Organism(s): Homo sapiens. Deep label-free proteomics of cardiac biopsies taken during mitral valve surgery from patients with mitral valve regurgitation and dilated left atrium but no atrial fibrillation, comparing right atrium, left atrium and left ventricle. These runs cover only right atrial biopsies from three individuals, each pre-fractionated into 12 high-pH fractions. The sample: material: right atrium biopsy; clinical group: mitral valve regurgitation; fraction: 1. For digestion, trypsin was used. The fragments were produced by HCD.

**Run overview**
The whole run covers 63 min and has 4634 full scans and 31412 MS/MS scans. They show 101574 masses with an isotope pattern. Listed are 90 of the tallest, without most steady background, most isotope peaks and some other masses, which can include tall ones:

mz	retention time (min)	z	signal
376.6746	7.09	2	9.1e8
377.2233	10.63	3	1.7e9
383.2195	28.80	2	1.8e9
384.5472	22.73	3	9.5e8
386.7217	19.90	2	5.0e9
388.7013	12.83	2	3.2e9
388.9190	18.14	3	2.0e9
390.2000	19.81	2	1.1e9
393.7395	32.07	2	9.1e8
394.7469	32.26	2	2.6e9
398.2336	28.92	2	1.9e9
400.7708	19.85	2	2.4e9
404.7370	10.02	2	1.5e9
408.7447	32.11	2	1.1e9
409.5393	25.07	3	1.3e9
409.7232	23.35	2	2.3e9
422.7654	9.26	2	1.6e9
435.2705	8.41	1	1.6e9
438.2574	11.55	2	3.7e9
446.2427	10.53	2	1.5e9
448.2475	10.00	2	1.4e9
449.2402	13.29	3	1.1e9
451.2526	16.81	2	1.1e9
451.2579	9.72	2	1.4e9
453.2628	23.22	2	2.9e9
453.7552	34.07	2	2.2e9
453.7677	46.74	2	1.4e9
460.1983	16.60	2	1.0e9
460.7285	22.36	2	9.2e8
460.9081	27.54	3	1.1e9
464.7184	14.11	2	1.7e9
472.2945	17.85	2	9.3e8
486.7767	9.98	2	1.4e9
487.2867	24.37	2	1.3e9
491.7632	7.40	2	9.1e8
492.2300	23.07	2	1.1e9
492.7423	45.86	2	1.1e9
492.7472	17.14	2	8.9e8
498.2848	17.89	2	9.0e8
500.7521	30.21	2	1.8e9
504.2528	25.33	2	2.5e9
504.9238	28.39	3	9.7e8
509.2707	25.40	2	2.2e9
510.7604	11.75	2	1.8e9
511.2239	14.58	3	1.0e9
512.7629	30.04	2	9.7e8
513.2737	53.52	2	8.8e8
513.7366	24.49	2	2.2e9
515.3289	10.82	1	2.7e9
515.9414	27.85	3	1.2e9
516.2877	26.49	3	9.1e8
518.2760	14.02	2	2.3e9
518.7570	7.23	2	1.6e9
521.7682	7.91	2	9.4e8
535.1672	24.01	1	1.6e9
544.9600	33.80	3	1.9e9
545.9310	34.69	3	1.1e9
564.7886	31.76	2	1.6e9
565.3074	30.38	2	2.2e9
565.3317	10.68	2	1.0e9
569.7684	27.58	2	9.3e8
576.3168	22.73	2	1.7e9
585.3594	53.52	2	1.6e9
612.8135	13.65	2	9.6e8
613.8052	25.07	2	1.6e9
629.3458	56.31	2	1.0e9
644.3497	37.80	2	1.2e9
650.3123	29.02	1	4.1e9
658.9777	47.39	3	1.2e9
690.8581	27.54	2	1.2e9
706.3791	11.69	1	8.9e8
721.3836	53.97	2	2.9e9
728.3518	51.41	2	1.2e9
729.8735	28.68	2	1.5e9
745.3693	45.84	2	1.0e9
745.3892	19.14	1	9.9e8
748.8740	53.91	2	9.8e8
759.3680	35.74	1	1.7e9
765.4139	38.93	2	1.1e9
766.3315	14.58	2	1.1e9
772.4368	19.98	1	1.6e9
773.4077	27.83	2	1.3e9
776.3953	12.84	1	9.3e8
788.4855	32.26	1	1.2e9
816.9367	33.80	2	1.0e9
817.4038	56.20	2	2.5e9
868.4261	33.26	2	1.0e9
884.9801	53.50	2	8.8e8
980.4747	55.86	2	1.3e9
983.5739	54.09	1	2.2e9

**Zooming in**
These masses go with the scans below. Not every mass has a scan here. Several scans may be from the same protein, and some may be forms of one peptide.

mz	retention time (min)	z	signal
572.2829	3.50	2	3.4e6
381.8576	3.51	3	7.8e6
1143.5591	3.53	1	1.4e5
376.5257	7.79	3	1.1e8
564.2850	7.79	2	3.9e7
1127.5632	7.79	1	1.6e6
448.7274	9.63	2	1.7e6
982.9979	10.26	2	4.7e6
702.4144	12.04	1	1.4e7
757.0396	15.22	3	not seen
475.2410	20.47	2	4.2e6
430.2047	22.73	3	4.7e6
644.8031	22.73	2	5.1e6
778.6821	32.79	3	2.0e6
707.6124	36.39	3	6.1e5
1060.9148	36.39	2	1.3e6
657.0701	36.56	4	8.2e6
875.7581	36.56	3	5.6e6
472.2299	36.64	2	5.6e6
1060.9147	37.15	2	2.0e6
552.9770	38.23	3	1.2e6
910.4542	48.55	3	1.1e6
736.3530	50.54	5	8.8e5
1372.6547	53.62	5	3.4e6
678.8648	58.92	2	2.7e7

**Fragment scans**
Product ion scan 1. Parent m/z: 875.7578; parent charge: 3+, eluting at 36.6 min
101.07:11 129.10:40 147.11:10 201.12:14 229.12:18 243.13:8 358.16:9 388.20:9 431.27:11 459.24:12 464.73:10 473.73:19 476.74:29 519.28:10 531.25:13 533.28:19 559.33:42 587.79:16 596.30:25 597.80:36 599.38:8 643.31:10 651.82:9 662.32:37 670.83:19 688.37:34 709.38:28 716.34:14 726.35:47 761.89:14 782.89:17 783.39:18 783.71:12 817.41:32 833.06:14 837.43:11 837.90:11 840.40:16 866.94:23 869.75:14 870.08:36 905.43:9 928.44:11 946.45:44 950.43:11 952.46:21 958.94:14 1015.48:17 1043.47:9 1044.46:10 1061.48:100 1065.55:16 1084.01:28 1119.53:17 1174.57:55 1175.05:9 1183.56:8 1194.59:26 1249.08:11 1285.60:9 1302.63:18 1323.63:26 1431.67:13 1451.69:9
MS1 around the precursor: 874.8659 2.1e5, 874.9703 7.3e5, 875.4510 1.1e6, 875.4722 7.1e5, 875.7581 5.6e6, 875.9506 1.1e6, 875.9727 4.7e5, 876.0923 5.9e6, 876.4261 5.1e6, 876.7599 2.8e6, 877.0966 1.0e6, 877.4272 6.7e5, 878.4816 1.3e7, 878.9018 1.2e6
Fragment assignments: 147.11 -> y1; 431.27 -> y3; 559.33 -> y5; 688.37 -> y6; 817.41 -> y7; 946.45 -> y8; 473.73 -> y8 2+; 1061.48 -> y9; 531.25 -> y9 2+; 1174.57 -> y10; 587.79 -> y10 2+; 1302.63 -> y11; 651.82 -> y11 2+; 1431.67 -> y12; 716.34 -> y12 2+; 958.94 -> y16 2+; 1015.48 -> y17 2+; 1084.01 -> y18 2+; 1119.53 -> y19 2+; 1183.56 -> y20 2+; 1249.08 -> y21 2+; 833.06 -> y21 3+; 388.20 -> b3; 459.24 -> b4; 596.30 -> b5; 709.38 -> b6; 952.46 -> b8; 476.74 -> b8 2+; 1065.55 -> b9; 533.28 -> b9 2+; 1194.59 -> b10; 597.80 -> b10 2+; 1323.63 -> b11; 662.32 -> b11 2+; 1451.69 -> b12; 726.35 -> b12 2+; 782.89 -> b13 2+; 840.40 -> b14 2+; 129.10 -> y1-H2O; 928.44 -> y8-H2O; 464.73 -> y8-H2O 2+; 1043.47 -> y9-H2O; 1044.46 -> y9-NH3; 1285.60 -> y11-NH3; 643.31 -> y11-NH3 2+; 950.43 -> y16-NH3 2+; 1175.05 -> y20-NH3 2+; 869.75 -> precursor-H2O 3+; 870.08 -> precursor-NH3 3+; 201.12 -> internal DL-CO; 229.12 -> internal DL; 243.13 -> internal LE; 358.16 -> internal DLE; 101.07 -> imm. Q; 783.39 -> b13 2+ 13C
Peptide matches:
* KMQAHIQDLEEQLDEEEGARQK [confident]
From: Myosin-10 (MYH10, P35580)

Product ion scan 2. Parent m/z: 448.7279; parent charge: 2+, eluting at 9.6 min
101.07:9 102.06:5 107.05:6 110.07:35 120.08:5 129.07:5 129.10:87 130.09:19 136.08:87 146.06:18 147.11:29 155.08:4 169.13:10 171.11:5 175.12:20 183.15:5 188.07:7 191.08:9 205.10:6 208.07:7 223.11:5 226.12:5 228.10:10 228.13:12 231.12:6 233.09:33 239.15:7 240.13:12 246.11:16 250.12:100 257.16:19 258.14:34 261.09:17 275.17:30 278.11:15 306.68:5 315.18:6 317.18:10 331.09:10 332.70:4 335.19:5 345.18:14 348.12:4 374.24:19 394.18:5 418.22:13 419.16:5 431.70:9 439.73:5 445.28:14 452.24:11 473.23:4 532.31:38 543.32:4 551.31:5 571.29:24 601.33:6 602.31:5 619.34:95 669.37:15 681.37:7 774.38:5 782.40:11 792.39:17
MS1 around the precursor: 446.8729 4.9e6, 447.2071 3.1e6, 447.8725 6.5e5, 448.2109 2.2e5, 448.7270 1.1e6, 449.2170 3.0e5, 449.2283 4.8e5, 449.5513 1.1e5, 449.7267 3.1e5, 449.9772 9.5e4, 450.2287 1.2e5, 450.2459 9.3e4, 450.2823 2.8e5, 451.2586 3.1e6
Fragment assignments: 147.11 -> y1; 275.17 -> y2; 374.24 -> y3; 445.28 -> y4; 532.31 -> y5; 619.34 -> y6; 782.40 -> y7; 278.11 -> b2; 129.10 -> y1-H2O; 130.09 -> y1-NH3; 257.16 -> y2-H2O; 258.14 -> y2-NH3; 601.33 -> y6-H2O; 602.31 -> y6-NH3; 261.09 -> b2-NH3; 348.12 -> b3-NH3; 250.12 -> a2; 439.73 -> precursor-H2O 2+; 171.11 -> internal AV; 228.10 -> internal SSA-H2O; 228.13 -> internal VQ; 246.11 -> internal SSA; 345.18 -> internal SSAV; 101.07 -> imm. Q; 136.08 -> imm. Y
Peptide matches:
* NYSSAVQK [confident]
From: Oligophrenin-1 (OPHN1, O60890)

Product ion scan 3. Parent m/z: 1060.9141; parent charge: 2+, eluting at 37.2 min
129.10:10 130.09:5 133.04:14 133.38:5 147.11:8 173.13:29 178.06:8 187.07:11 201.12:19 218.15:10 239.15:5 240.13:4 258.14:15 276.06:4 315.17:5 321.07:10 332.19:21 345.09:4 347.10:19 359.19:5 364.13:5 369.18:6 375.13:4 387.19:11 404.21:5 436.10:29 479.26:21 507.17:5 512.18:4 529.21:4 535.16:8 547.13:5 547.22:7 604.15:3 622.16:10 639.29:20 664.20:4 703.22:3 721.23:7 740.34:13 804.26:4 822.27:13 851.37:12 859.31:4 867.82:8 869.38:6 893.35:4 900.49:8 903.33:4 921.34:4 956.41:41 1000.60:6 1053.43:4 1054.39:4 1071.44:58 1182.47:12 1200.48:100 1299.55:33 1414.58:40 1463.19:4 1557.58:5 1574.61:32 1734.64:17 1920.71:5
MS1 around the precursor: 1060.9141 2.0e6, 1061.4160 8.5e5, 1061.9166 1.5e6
Fragment assignments: 147.11 -> y1; 218.15 -> y2; 332.19 -> y3; 479.26 -> y4; 639.29 -> y5; 740.34 -> y6; 869.38 -> y7; 956.41 -> y8; 1071.44 -> y9; 1200.48 -> y10; 1299.55 -> y11; 1414.58 -> y12; 1574.61 -> y13; 1734.64 -> y14; 867.82 -> y14 2+; 1920.71 -> y16; 201.12 -> b2; 258.14 -> b3; 387.19 -> b4; 547.22 -> b5; 822.27 -> b7; 921.34 -> b8; 129.10 -> y1-H2O; 130.09 -> y1-NH3; 315.17 -> y3-NH3; 851.37 -> y7-H2O; 1053.43 -> y9-H2O; 1182.47 -> y10-H2O; 1557.58 -> y13-NH3; 859.31 -> y14-NH3 2+; 240.13 -> b3-H2O; 369.18 -> b4-H2O; 529.21 -> b5-H2O; 804.26 -> b7-H2O; 903.33 -> b8-H2O; 173.13 -> a2; 359.19 -> a4; 893.35 -> a8; 187.07 -> internal GE; 276.06 -> internal C[Carbamidomethyl]D; 321.07 -> internal C[Carbamidomethyl]C[Carbamidomethyl]; 347.10 -> internal GEC[Carbamidomethyl]; 375.13 -> internal C[Carbamidomethyl]DV; 436.10 -> internal C[Carbamidomethyl]C[Carbamidomethyl]D; 535.16 -> internal C[Carbamidomethyl]C[Carbamidomethyl]DV; 133.04 -> imm. C(cam)
Peptide matches:
* SLGEC[Carbamidomethyl]C[Carbamidomethyl]DVEDST[Formyl]TC[Carbamidomethyl]FNAK [probable]
From: Vitamin D-binding protein (GC, P02774)

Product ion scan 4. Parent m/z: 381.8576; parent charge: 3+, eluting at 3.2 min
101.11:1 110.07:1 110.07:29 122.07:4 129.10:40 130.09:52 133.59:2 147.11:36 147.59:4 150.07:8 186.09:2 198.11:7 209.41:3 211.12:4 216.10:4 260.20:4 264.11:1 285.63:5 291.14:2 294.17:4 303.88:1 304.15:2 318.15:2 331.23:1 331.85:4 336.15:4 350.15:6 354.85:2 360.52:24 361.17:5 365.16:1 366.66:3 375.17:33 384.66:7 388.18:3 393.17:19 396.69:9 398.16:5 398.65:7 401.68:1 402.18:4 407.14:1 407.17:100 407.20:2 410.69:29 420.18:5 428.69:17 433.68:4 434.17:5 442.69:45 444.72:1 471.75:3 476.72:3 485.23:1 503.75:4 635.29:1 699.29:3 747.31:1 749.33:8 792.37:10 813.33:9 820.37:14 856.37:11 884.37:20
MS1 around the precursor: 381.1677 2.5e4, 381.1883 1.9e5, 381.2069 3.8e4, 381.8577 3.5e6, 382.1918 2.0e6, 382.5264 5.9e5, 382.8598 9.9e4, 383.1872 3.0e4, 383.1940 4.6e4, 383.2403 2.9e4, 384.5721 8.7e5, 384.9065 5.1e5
Fragment assignments: 147.11 -> y1; 260.20 -> y2; 331.23 -> y3; 503.75 -> y8 2+; 294.17 -> b2; 147.59 -> b2 2+; 285.63 -> b4 2+; 699.29 -> b5; 350.15 -> b5 2+; 813.33 -> b6; 407.17 -> b6 2+; 884.37 -> b7; 442.69 -> b7 2+; 129.10 -> y1-H2O; 130.09 -> y1-NH3; 471.75 -> y8-CH4SO 2+; 635.29 -> b5-CH4SO; 749.33 -> b6-CH4SO; 398.16 -> b6-H2O 2+; 398.65 -> b6-NH3 2+; 820.37 -> b7-CH4SO; 433.68 -> b7-H2O 2+; 434.17 -> b7-NH3 2+; 856.37 -> a7; 360.52 -> precursor-CH4SO 3+; 186.09 -> internal NA; 101.11 -> imm. K; 110.07 -> imm. H
Peptide matches:
* HREM[Oxidation]ENAIK [confident]
From: Caveolae-associated protein 4 (CAVIN4, Q5BKX8)

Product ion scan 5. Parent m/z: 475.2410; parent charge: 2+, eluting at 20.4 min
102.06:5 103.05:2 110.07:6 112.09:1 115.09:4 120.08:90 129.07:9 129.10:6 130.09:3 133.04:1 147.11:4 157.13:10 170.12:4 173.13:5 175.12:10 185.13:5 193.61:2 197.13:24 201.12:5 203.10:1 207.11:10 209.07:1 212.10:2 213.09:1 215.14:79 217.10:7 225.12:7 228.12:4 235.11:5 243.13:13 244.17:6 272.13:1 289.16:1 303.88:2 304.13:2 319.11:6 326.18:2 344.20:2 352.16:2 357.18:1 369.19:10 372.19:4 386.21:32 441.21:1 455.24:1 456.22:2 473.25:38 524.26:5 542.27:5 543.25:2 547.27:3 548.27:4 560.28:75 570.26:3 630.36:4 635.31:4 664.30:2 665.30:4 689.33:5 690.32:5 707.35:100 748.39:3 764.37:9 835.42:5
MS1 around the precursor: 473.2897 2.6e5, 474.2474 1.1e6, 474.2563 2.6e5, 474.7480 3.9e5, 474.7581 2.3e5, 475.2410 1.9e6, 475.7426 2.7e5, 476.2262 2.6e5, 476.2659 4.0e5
Fragment assignments: 175.12 -> y1; 289.16 -> y2; 386.21 -> y3; 473.25 -> y4; 560.28 -> y5; 707.35 -> y6; 243.13 -> b2; 272.13 -> y2-NH3; 369.19 -> y3-NH3; 455.24 -> y4-H2O; 456.22 -> y4-NH3; 228.12 -> y4-H2O 2+; 542.27 -> y5-H2O; 543.25 -> y5-NH3; 689.33 -> y6-H2O; 690.32 -> y6-NH3; 225.12 -> b2-H2O; 372.19 -> b3-H2O; 102.06 -> a1; 215.14 -> a2; 207.11 -> internal FS-CO; 212.10 -> internal PN; 217.10 -> internal FS-H2O; 235.11 -> internal FS; 112.09 -> imm. R-NH3; 120.08 -> imm. F
Peptide matches:
* EIFSSPNR [confident]
From: Myomesin-3 (MYOM3, Q5VTT5)

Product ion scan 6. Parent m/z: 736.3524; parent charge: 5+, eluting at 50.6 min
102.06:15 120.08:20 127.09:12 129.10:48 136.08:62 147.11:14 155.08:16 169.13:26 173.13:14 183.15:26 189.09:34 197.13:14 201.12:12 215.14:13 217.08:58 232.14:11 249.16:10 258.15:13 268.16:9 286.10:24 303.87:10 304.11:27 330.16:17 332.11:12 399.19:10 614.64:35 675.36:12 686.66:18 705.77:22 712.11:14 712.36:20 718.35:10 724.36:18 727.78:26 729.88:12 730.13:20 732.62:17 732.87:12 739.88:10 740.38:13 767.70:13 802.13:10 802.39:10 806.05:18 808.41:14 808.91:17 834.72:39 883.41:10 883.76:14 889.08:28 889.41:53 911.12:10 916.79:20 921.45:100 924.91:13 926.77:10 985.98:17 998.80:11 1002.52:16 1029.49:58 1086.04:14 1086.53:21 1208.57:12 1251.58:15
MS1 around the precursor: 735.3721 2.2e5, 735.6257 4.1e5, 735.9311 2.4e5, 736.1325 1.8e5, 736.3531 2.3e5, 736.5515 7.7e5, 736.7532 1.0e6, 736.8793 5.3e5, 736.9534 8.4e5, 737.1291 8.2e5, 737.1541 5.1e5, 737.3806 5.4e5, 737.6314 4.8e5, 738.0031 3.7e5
Fragment assignments: 232.14 -> y2; 739.88 -> y13 2+; 808.41 -> y14 2+; 921.45 -> y16 2+; 614.64 -> y16 3+; 985.98 -> y17 2+; 1029.49 -> y18 2+; 686.66 -> y18 3+; 1086.04 -> y19 2+; 724.36 -> y19 3+; 1251.58 -> y22 2+; 834.72 -> y22 3+; 889.08 -> y23 3+; 926.77 -> y24 3+; 998.80 -> y26 3+; 217.08 -> b2; 304.11 -> b3; 286.10 -> b3-H2O; 399.19 -> b4-H2O; 189.09 -> a2; 127.09 -> internal GP-CO; 155.08 -> internal GP; 169.13 -> internal PV-CO; 173.13 -> internal SL-CO; 197.13 -> internal PV; 201.12 -> internal SL; 258.15 -> internal SLG; 268.16 -> internal LGP; 330.16 -> internal ESL; 332.11 -> internal SDE; 102.06 -> imm. E; 136.08 -> imm. Y; 740.38 -> y13 2+ 13C; 808.91 -> y14 2+ 13C; 889.41 -> y23 3+ 13C; 1086.53 -> y19 2+ 13C
Peptide matches:
* SESLGPISELYSDELSEPEHEAARPVYPPHEGR [probable]
From: Caveolae-associated protein 4 (CAVIN4, Q5BKX8)

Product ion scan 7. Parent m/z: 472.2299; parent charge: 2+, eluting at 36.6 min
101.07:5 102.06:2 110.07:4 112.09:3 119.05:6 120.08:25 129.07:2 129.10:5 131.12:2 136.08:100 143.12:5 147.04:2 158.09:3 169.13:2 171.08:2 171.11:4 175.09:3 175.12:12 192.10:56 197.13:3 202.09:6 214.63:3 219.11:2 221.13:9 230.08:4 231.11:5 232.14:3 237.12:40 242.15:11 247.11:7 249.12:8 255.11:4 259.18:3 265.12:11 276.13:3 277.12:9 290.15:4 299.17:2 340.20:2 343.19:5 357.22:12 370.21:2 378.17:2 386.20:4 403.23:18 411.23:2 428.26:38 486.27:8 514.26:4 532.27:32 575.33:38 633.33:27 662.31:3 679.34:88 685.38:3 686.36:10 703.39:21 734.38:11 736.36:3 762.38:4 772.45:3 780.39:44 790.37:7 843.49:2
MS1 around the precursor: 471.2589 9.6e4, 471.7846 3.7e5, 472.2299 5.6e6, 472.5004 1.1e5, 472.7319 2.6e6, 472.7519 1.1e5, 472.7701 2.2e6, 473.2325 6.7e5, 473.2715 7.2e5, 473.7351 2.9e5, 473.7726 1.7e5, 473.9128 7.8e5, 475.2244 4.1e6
Fragment assignments: 175.12 -> y1; 290.15 -> y2; 403.23 -> y3; 532.27 -> y4; 679.34 -> y5; 780.39 -> y6; 265.12 -> b2; 158.09 -> y1-NH3; 386.20 -> y3-NH3; 514.26 -> y4-H2O; 662.31 -> y5-NH3; 762.38 -> y6-H2O; 247.11 -> b2-H2O; 237.12 -> a2; 221.13 -> internal TF-CO; 231.11 -> internal TF-H2O; 249.12 -> internal TF; 277.12 -> internal FE; 378.17 -> internal TFE; 102.06 -> imm. E; 112.09 -> imm. R-NH3; 120.08 -> imm. F; 136.08 -> imm. Y
Peptide matches:
* YTFELS[Formyl]R [probable]
From: Vitamin D-binding protein (GC, P02774)

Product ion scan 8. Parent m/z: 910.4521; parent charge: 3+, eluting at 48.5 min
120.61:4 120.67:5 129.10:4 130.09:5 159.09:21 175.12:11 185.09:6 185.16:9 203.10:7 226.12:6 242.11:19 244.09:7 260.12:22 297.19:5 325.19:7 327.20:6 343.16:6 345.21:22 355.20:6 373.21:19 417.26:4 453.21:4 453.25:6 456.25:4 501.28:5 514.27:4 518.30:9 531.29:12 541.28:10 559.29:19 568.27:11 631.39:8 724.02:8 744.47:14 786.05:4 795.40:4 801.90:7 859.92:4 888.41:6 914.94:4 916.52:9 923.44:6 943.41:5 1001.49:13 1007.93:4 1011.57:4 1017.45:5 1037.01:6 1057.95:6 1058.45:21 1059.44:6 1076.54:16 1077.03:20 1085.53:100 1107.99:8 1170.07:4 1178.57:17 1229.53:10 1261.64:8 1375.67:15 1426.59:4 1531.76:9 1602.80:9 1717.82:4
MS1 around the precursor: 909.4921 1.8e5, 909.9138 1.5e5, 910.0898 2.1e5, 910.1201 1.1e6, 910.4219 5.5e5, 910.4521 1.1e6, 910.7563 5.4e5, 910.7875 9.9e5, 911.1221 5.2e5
Fragment assignments: 175.12 -> y1; 417.26 -> y3; 518.30 -> y4; 631.39 -> y5; 744.47 -> y6; 916.52 -> y8; 1076.54 -> y9; 1261.64 -> y11; 1375.67 -> y12; 1531.76 -> y14; 1602.80 -> y15; 801.90 -> y15 2+; 1717.82 -> y16; 923.44 -> y17 2+; 1001.49 -> y19 2+; 1037.01 -> y20 2+; 1085.53 -> y21 2+; 1178.57 -> y22 2+; 203.10 -> b2; 260.12 -> b3; 373.21 -> b4; 559.29 -> b5; 501.28 -> y4-NH3; 914.94 -> y17-NH3 2+; 1077.03 -> y21-NH3 2+; 1170.07 -> y22-NH3 2+; 185.09 -> b2-H2O; 242.11 -> b3-H2O; 355.20 -> b4-H2O; 541.28 -> b5-H2O; 345.21 -> a4; 531.29 -> a5; 226.12 -> internal PAG; 244.09 -> internal QD; 325.19 -> internal PAGV; 343.16 -> internal VQD; 453.25 -> internal PAGVQ; 568.27 -> internal PAGVQD; 159.09 -> imm. W
Peptide matches:
* TTGLWPAGVQDAGVNGQC[Carbamidomethyl]GDILTNKR selected as M+1 [confident]
From: FH1/FH2 domain-containing protein 3 (FHOD3, Q2V2M9)

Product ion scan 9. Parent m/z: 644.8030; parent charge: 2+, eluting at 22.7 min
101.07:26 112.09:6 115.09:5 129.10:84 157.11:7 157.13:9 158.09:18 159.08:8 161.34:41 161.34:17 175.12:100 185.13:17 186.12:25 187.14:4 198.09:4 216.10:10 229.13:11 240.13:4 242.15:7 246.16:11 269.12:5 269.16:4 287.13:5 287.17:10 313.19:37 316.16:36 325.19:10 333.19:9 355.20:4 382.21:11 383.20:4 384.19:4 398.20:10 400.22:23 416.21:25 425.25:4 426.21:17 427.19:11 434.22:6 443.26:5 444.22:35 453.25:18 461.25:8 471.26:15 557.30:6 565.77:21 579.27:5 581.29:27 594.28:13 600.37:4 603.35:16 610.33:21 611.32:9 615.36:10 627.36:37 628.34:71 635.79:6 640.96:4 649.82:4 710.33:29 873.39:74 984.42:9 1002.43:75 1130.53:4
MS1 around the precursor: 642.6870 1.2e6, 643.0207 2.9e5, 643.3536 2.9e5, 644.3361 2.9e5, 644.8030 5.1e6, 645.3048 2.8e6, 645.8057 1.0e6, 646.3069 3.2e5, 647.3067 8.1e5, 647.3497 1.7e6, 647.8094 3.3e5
Fragment assignments: 175.12 -> y1; 434.22 -> y3; 581.29 -> y4; 710.33 -> y5; 873.39 -> y6; 1002.43 -> y7; 1130.53 -> y8; 565.77 -> y8 2+; 594.28 -> y9 2+; 159.08 -> b2; 287.17 -> b3; 416.21 -> b4; 579.27 -> b5; 157.11 -> y1-H2O; 158.09 -> y1-NH3; 984.42 -> y7-H2O; 269.16 -> b3-H2O; 398.20 -> b4-H2O; 635.79 -> precursor-H2O 2+; 112.09 -> imm. R-NH3
Peptide matches:
* TGKEYEFC[Carbamidomethyl]VR [confident]
From: Myomesin-3 (MYOM3, Q5VTT5)

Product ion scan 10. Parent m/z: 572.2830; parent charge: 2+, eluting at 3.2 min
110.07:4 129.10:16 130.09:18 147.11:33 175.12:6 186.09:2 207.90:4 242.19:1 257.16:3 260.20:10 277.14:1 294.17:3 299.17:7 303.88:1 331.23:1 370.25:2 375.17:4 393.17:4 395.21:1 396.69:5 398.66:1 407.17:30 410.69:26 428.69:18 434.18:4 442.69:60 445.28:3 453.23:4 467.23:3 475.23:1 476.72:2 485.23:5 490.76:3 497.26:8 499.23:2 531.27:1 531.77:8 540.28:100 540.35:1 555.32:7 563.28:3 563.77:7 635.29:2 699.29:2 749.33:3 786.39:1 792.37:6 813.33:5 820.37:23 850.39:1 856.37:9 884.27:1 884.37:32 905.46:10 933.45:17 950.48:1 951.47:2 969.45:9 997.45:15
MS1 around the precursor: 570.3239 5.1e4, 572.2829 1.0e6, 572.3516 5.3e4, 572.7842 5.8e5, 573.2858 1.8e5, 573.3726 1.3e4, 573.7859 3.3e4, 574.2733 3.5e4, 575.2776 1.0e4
Same neutral mass as scan 4, at another charge and at about the same time. Recurring here: scan 4's b5, b6, b6 2+, b7, b7 2+, y1, y2 and y3.
Fragment assignments: 147.11 -> y1; 260.20 -> y2; 331.23 -> y3; 445.28 -> y4; 850.39 -> y7; 294.17 -> b2; 699.29 -> b5; 813.33 -> b6; 407.17 -> b6 2+; 884.37 -> b7; 442.69 -> b7 2+; 997.45 -> b8; 499.23 -> b8 2+; 129.10 -> y1-H2O; 130.09 -> y1-NH3; 242.19 -> y2-H2O; 786.39 -> y7-CH4SO; 277.14 -> b2-NH3; 635.29 -> b5-CH4SO; 749.33 -> b6-CH4SO; 398.66 -> b6-NH3 2+; 820.37 -> b7-CH4SO; 434.18 -> b7-NH3 2+; 933.45 -> b8-CH4SO; 395.21 -> a3; 856.37 -> a7; 969.45 -> a8; 540.28 -> precursor-CH4SO 2+; 563.28 -> precursor-H2O 2+; 563.77 -> precursor-NH3 2+; 186.09 -> internal NA; 299.17 -> internal NAI; 110.07 -> imm. H
Peptide matches:
* HREM[Oxidation]ENAIK [confident]
From: Caveolae-associated protein 4 (CAVIN4, Q5BKX8)

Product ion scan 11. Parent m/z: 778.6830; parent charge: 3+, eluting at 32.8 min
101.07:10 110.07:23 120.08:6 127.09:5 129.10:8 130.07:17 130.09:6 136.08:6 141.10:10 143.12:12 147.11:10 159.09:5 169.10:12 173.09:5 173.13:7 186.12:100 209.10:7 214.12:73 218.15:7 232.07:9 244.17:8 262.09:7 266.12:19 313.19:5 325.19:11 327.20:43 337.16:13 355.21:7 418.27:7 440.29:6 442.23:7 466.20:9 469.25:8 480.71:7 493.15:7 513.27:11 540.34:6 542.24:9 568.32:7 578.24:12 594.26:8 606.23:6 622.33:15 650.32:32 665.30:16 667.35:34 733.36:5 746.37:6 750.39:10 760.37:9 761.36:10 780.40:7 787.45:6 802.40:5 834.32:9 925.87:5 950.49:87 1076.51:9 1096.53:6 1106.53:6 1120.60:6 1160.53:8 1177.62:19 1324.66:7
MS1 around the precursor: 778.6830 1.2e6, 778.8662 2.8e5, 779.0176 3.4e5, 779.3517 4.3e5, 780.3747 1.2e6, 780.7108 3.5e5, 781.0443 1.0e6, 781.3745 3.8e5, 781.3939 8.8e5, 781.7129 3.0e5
Fragment assignments: -
Peptide matches: no peptide assigned

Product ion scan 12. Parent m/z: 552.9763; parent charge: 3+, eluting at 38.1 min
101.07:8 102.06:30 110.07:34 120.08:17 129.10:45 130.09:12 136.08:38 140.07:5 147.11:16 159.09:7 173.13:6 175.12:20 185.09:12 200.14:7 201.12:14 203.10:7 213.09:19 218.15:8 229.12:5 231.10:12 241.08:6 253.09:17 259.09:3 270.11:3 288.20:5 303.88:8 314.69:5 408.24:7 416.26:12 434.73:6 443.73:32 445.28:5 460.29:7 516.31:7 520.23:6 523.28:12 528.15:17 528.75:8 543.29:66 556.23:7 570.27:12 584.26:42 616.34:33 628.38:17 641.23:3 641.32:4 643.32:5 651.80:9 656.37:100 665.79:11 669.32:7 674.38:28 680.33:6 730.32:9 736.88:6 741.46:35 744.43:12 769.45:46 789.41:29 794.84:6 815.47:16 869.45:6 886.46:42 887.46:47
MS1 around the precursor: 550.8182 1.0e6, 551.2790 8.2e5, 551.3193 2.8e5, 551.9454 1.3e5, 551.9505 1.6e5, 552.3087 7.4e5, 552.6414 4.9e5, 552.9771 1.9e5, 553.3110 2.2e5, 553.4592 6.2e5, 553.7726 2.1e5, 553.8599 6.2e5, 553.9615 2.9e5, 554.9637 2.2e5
Fragment assignments: 147.11 -> y1; 218.15 -> y2; 445.28 -> y4; 516.31 -> y5; 674.38 -> y7; 789.41 -> y8; 886.46 -> y9; 443.73 -> y9 2+; 543.29 -> b5; 656.37 -> b6; 769.45 -> b7; 129.10 -> y1-H2O; 130.09 -> y1-NH3; 200.14 -> y2-H2O; 201.12 -> y2-NH3; 434.73 -> y9-H2O 2+; 628.38 -> a6; 741.46 -> a7; 270.11 -> internal PDG; 556.23 -> internal PDGTAN; 102.06 -> imm. E; 887.46 -> y9 13C
Peptide matches:
* SRAVELLPDGTANLAK selected as M+2 [confident]
From: Coiled-coil domain-containing protein 22 (CCDC22, O60826)

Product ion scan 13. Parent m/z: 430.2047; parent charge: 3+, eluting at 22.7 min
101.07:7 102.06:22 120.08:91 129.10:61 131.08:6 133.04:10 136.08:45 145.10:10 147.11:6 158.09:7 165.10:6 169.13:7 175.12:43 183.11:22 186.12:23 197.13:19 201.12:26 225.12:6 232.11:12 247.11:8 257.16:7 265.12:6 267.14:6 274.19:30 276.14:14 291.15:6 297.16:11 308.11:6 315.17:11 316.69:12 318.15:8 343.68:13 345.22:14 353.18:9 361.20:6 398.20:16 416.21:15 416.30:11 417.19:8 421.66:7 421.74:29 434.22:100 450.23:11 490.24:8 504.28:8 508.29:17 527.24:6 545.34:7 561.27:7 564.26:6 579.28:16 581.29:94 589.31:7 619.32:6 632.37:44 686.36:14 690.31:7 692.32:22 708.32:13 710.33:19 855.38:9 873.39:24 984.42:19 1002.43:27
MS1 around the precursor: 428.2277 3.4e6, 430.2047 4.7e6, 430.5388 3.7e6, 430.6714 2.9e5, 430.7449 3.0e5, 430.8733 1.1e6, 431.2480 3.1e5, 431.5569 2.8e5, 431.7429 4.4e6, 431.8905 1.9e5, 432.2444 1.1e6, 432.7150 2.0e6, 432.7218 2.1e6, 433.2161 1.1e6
The same neutral mass as scan 9, at another charge and at about the same time. Recurring here: that scan's b4, b5, y1, y3, y4, y5, y6 and y7.
Fragment assignments: 175.12 -> y1; 274.19 -> y2; 434.22 -> y3; 581.29 -> y4; 291.15 -> y4 2+; 710.33 -> y5; 873.39 -> y6; 1002.43 -> y7; 416.21 -> b4; 579.28 -> b5; 708.32 -> b6; 855.38 -> b7; 158.09 -> y1-NH3; 257.16 -> y2-NH3; 417.19 -> y3-NH3; 564.26 -> y4-NH3; 692.32 -> y5-H2O; 984.42 -> y7-H2O; 398.20 -> b4-H2O; 561.27 -> b5-H2O; 690.31 -> b6-H2O; 131.08 -> a2; 186.12 -> internal GK; 297.16 -> internal GKE-H2O; 308.11 -> internal FC[Carbamidomethyl]; 315.17 -> internal GKE; 102.06 -> imm. E; 120.08 -> imm. F; 133.04 -> imm. C(cam); 136.08 -> imm. Y
Peptide matches:
* TGKEYEFC[Carbamidomethyl]VR [confident]
From: Myomesin-3 (MYOM3, Q5VTT5)

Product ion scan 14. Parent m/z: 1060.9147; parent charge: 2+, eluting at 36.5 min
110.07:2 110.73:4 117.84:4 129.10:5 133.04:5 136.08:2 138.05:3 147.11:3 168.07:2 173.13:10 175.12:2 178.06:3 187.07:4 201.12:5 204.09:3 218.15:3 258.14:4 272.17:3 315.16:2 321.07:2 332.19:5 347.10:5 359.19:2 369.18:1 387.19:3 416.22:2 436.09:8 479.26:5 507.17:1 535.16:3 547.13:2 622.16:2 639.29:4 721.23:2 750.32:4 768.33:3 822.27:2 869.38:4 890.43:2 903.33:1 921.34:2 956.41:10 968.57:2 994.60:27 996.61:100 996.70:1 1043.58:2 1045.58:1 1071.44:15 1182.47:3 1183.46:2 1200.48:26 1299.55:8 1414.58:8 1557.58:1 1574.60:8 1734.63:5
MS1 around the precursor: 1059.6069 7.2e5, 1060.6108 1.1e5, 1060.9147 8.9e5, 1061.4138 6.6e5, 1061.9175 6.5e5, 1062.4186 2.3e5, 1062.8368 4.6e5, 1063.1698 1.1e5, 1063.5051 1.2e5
Same precursor as scan 3. A modification may sit on another residue here, which would move the fragments between the two sites. Recurring here: scan 3's y7, y8, y9, y10, y11, y12, y13 and y14.
Fragment assignments: 147.11 -> y1; 218.15 -> y2; 332.19 -> y3; 479.26 -> y4; 639.29 -> y5; 768.33 -> y6; 869.38 -> y7; 956.41 -> y8; 1071.44 -> y9; 1200.48 -> y10; 1299.55 -> y11; 1414.58 -> y12; 1574.60 -> y13; 1734.63 -> y14; 201.12 -> b2; 258.14 -> b3; 387.19 -> b4; 822.27 -> b7; 921.34 -> b8; 129.10 -> y1-H2O; 315.16 -> y3-NH3; 750.32 -> y6-H2O; 1182.47 -> y10-H2O; 1183.46 -> y10-NH3; 1557.58 -> y13-NH3; 369.18 -> b4-H2O; 903.33 -> b8-H2O; 173.13 -> a2; 359.19 -> a4; 187.07 -> internal GE; 321.07 -> internal C[Carbamidomethyl]C[Carbamidomethyl]; 347.10 -> internal GEC[Carbamidomethyl]; 436.09 -> internal C[Carbamidomethyl]C[Carbamidomethyl]D; 535.16 -> internal C[Carbamidomethyl]C[Carbamidomethyl]DV; 133.04 -> imm. C(cam)
Peptide matches:
* SLGEC[Carbamidomethyl]C[Carbamidomethyl]DVEDSTT[Formyl]C[Carbamidomethyl]FNAK [probable]
From: Vitamin D-binding protein (GC, P02774)

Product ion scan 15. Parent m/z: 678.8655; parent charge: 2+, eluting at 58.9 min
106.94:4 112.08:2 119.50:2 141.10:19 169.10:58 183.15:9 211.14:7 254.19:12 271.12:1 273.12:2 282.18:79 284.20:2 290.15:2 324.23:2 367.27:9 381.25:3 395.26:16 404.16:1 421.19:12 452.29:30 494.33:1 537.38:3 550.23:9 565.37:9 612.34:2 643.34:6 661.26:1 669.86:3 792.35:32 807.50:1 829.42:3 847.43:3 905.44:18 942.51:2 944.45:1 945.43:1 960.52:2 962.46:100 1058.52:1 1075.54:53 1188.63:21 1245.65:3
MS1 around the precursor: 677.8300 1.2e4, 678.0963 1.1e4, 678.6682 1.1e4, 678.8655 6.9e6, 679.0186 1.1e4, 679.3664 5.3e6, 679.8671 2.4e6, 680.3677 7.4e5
Fragment assignments: -
Peptide matches: no peptide assigned

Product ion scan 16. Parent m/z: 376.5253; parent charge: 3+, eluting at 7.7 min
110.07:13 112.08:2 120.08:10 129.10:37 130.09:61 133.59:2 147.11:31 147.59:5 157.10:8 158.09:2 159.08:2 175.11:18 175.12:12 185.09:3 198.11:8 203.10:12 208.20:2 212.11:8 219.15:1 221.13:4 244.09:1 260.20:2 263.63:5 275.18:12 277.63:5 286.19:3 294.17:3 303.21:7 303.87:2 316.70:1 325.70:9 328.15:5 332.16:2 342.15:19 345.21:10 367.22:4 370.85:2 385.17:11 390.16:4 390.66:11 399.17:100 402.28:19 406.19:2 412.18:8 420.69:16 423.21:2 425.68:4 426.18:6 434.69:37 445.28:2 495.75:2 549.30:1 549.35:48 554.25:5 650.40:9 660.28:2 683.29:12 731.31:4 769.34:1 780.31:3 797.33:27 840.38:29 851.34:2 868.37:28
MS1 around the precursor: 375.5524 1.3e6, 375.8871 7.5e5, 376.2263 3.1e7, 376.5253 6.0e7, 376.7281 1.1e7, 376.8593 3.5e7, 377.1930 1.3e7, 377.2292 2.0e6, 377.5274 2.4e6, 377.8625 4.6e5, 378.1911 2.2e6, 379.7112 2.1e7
Compared with scan 4, the neutral mass is about 16.00 Da lighter. Shared peaks include scan 4's b2, b2 2+, y1 and y2. Moved by the same mass, divided by the ion's charge: scan 4's b4 2+ to 277.63, b5 to 683.29, b5 2+ to 342.15, b6 to 797.33, b6 2+ to 399.17.
Fragment assignments: 147.11 -> y1; 260.20 -> y2; 445.28 -> y4; 495.75 -> y8 2+; 294.17 -> b2; 147.59 -> b2 2+; 423.21 -> b3; 212.11 -> b3 2+; 554.25 -> b4; 277.63 -> b4 2+; 683.29 -> b5; 342.15 -> b5 2+; 797.33 -> b6; 399.17 -> b6 2+; 868.37 -> b7; 434.69 -> b7 2+; 129.10 -> y1-H2O; 130.09 -> y1-NH3; 406.19 -> b3-NH3; 203.10 -> b3-H2O 2+; 780.31 -> b6-NH3; 390.16 -> b6-H2O 2+; 390.66 -> b6-NH3 2+; 851.34 -> b7-NH3; 425.68 -> b7-H2O 2+; 426.18 -> b7-NH3 2+; 769.34 -> a6; 840.38 -> a7; 370.85 -> precursor-NH3 3+; 244.09 -> internal EN; 110.07 -> imm. H
Peptide matches:
* HREMENAIK [confident]
From: Caveolae-associated protein 4 (CAVIN4, Q5BKX8)

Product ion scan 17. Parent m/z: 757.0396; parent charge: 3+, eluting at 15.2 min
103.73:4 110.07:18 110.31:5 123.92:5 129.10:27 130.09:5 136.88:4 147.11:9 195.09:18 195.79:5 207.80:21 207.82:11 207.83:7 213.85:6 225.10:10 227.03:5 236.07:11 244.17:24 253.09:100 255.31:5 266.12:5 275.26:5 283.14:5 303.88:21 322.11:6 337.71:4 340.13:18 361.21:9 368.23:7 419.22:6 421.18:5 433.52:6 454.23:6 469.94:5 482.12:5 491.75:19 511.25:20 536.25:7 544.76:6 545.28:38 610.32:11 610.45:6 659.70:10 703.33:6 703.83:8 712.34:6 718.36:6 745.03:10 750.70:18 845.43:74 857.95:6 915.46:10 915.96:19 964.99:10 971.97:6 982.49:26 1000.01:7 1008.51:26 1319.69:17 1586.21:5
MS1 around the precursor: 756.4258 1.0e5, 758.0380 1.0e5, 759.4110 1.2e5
Fragment assignments: 147.11 -> y1; 419.22 -> y4; 845.43 -> y8; 982.49 -> y9; 491.75 -> y9 2+; 857.95 -> y15 2+; 915.46 -> y16 2+; 964.99 -> y17 2+; 1008.51 -> y18 2+; 718.36 -> y19 3+; 253.09 -> b2; 340.13 -> b3; 712.34 -> b12 2+; 129.10 -> y1-H2O; 130.09 -> y1-NH3; 322.11 -> b3-H2O; 421.18 -> b4-H2O; 703.33 -> b12-H2O 2+; 225.10 -> a2; 750.70 -> precursor-H2O 3+; 110.07 -> imm. H; 703.83 -> b12-H2O 2+ 13C; 915.96 -> y16 2+ 13C
Peptide matches:
* DHSVDSFKNQKHPESIQGSK selected as M+1 [probable]
From: WASH complex subunit 2A (WASHC2A, Q641Q2)

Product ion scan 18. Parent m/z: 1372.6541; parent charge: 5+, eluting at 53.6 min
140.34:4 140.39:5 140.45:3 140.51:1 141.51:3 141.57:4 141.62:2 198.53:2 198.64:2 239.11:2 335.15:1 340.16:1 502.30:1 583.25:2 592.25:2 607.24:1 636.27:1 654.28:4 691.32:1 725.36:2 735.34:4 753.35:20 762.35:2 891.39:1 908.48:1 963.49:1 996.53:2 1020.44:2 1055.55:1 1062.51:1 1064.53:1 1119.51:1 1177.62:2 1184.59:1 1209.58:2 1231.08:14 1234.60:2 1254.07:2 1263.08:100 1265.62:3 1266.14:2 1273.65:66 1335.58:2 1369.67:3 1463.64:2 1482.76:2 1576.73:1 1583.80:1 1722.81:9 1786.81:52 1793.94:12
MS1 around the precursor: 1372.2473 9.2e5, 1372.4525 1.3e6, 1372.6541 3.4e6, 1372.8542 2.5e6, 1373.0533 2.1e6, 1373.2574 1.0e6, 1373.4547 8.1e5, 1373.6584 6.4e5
Fragment assignments: -
Peptide matches: not identified

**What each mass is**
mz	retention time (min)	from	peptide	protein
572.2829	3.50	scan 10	HREM[Oxidation]ENAIK	CAVIN4
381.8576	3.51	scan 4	HREM[Oxidation]ENAIK	CAVIN4
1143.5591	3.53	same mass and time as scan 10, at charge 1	HREM[Oxidation]ENAIK	CAVIN4
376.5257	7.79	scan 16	HREMENAIK	CAVIN4
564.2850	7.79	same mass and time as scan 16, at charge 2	HREMENAIK	CAVIN4
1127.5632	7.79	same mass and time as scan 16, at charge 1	HREMENAIK	CAVIN4
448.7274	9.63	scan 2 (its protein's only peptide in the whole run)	NYSSAVQK	OPHN1 (rests on one peptide)
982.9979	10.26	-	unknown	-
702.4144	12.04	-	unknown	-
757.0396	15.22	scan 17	DHSVDSFKNQKHPESIQGSK selected as M+1	WASHC2A
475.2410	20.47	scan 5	EIFSSPNR	MYOM3
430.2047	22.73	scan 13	TGKEYEFC[Carbamidomethyl]VR	MYOM3
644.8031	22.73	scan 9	TGKEYEFC[Carbamidomethyl]VR	MYOM3
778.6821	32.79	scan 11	unknown	-
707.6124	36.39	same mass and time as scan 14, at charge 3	SLGEC[Carbamidomethyl]C[Carbamidomethyl]DVEDSTT[Formyl]C[Carbamidomethyl]FNAK	GC
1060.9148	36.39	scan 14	SLGEC[Carbamidomethyl]C[Carbamidomethyl]DVEDSTT[Formyl]C[Carbamidomethyl]FNAK	GC
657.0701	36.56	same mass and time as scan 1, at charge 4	KMQAHIQDLEEQLDEEEGARQK	MYH10
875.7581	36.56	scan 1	KMQAHIQDLEEQLDEEEGARQK	MYH10
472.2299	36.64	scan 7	YTFELS[Formyl]R	GC
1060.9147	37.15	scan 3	SLGEC[Carbamidomethyl]C[Carbamidomethyl]DVEDST[Formyl]TC[Carbamidomethyl]FNAK	GC
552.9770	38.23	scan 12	SRAVELLPDGTANLAK selected as M+2	CCDC22
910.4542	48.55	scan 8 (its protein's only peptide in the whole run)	TTGLWPAGVQDAGVNGQC[Carbamidomethyl]GDILTNKR selected as M+1	FHOD3 (rests on one peptide)
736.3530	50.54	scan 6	SESLGPISELYSDELSEPEHEAARPVYPPHEGR	CAVIN4
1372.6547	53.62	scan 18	unknown	-
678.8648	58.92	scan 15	unknown	-

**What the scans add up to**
- Scans 3, 7 and 14: 2 peptides of Vitamin D-binding protein (GC, P02774). These scans cover residues 346-352 and 371-388 of its 474 residues.
- Scans 4, 6, 10 and 16: 2 peptides of Caveolae-associated protein 4 (CAVIN4, Q5BKX8). These scans cover residues 58-66 and 300-332 of its 364 residues.
- Scans 5, 9 and 13: 2 peptides of Myomesin-3 (MYOM3, Q5VTT5). These scans cover residues 665-674 and 1045-1052 of its 1437 residues.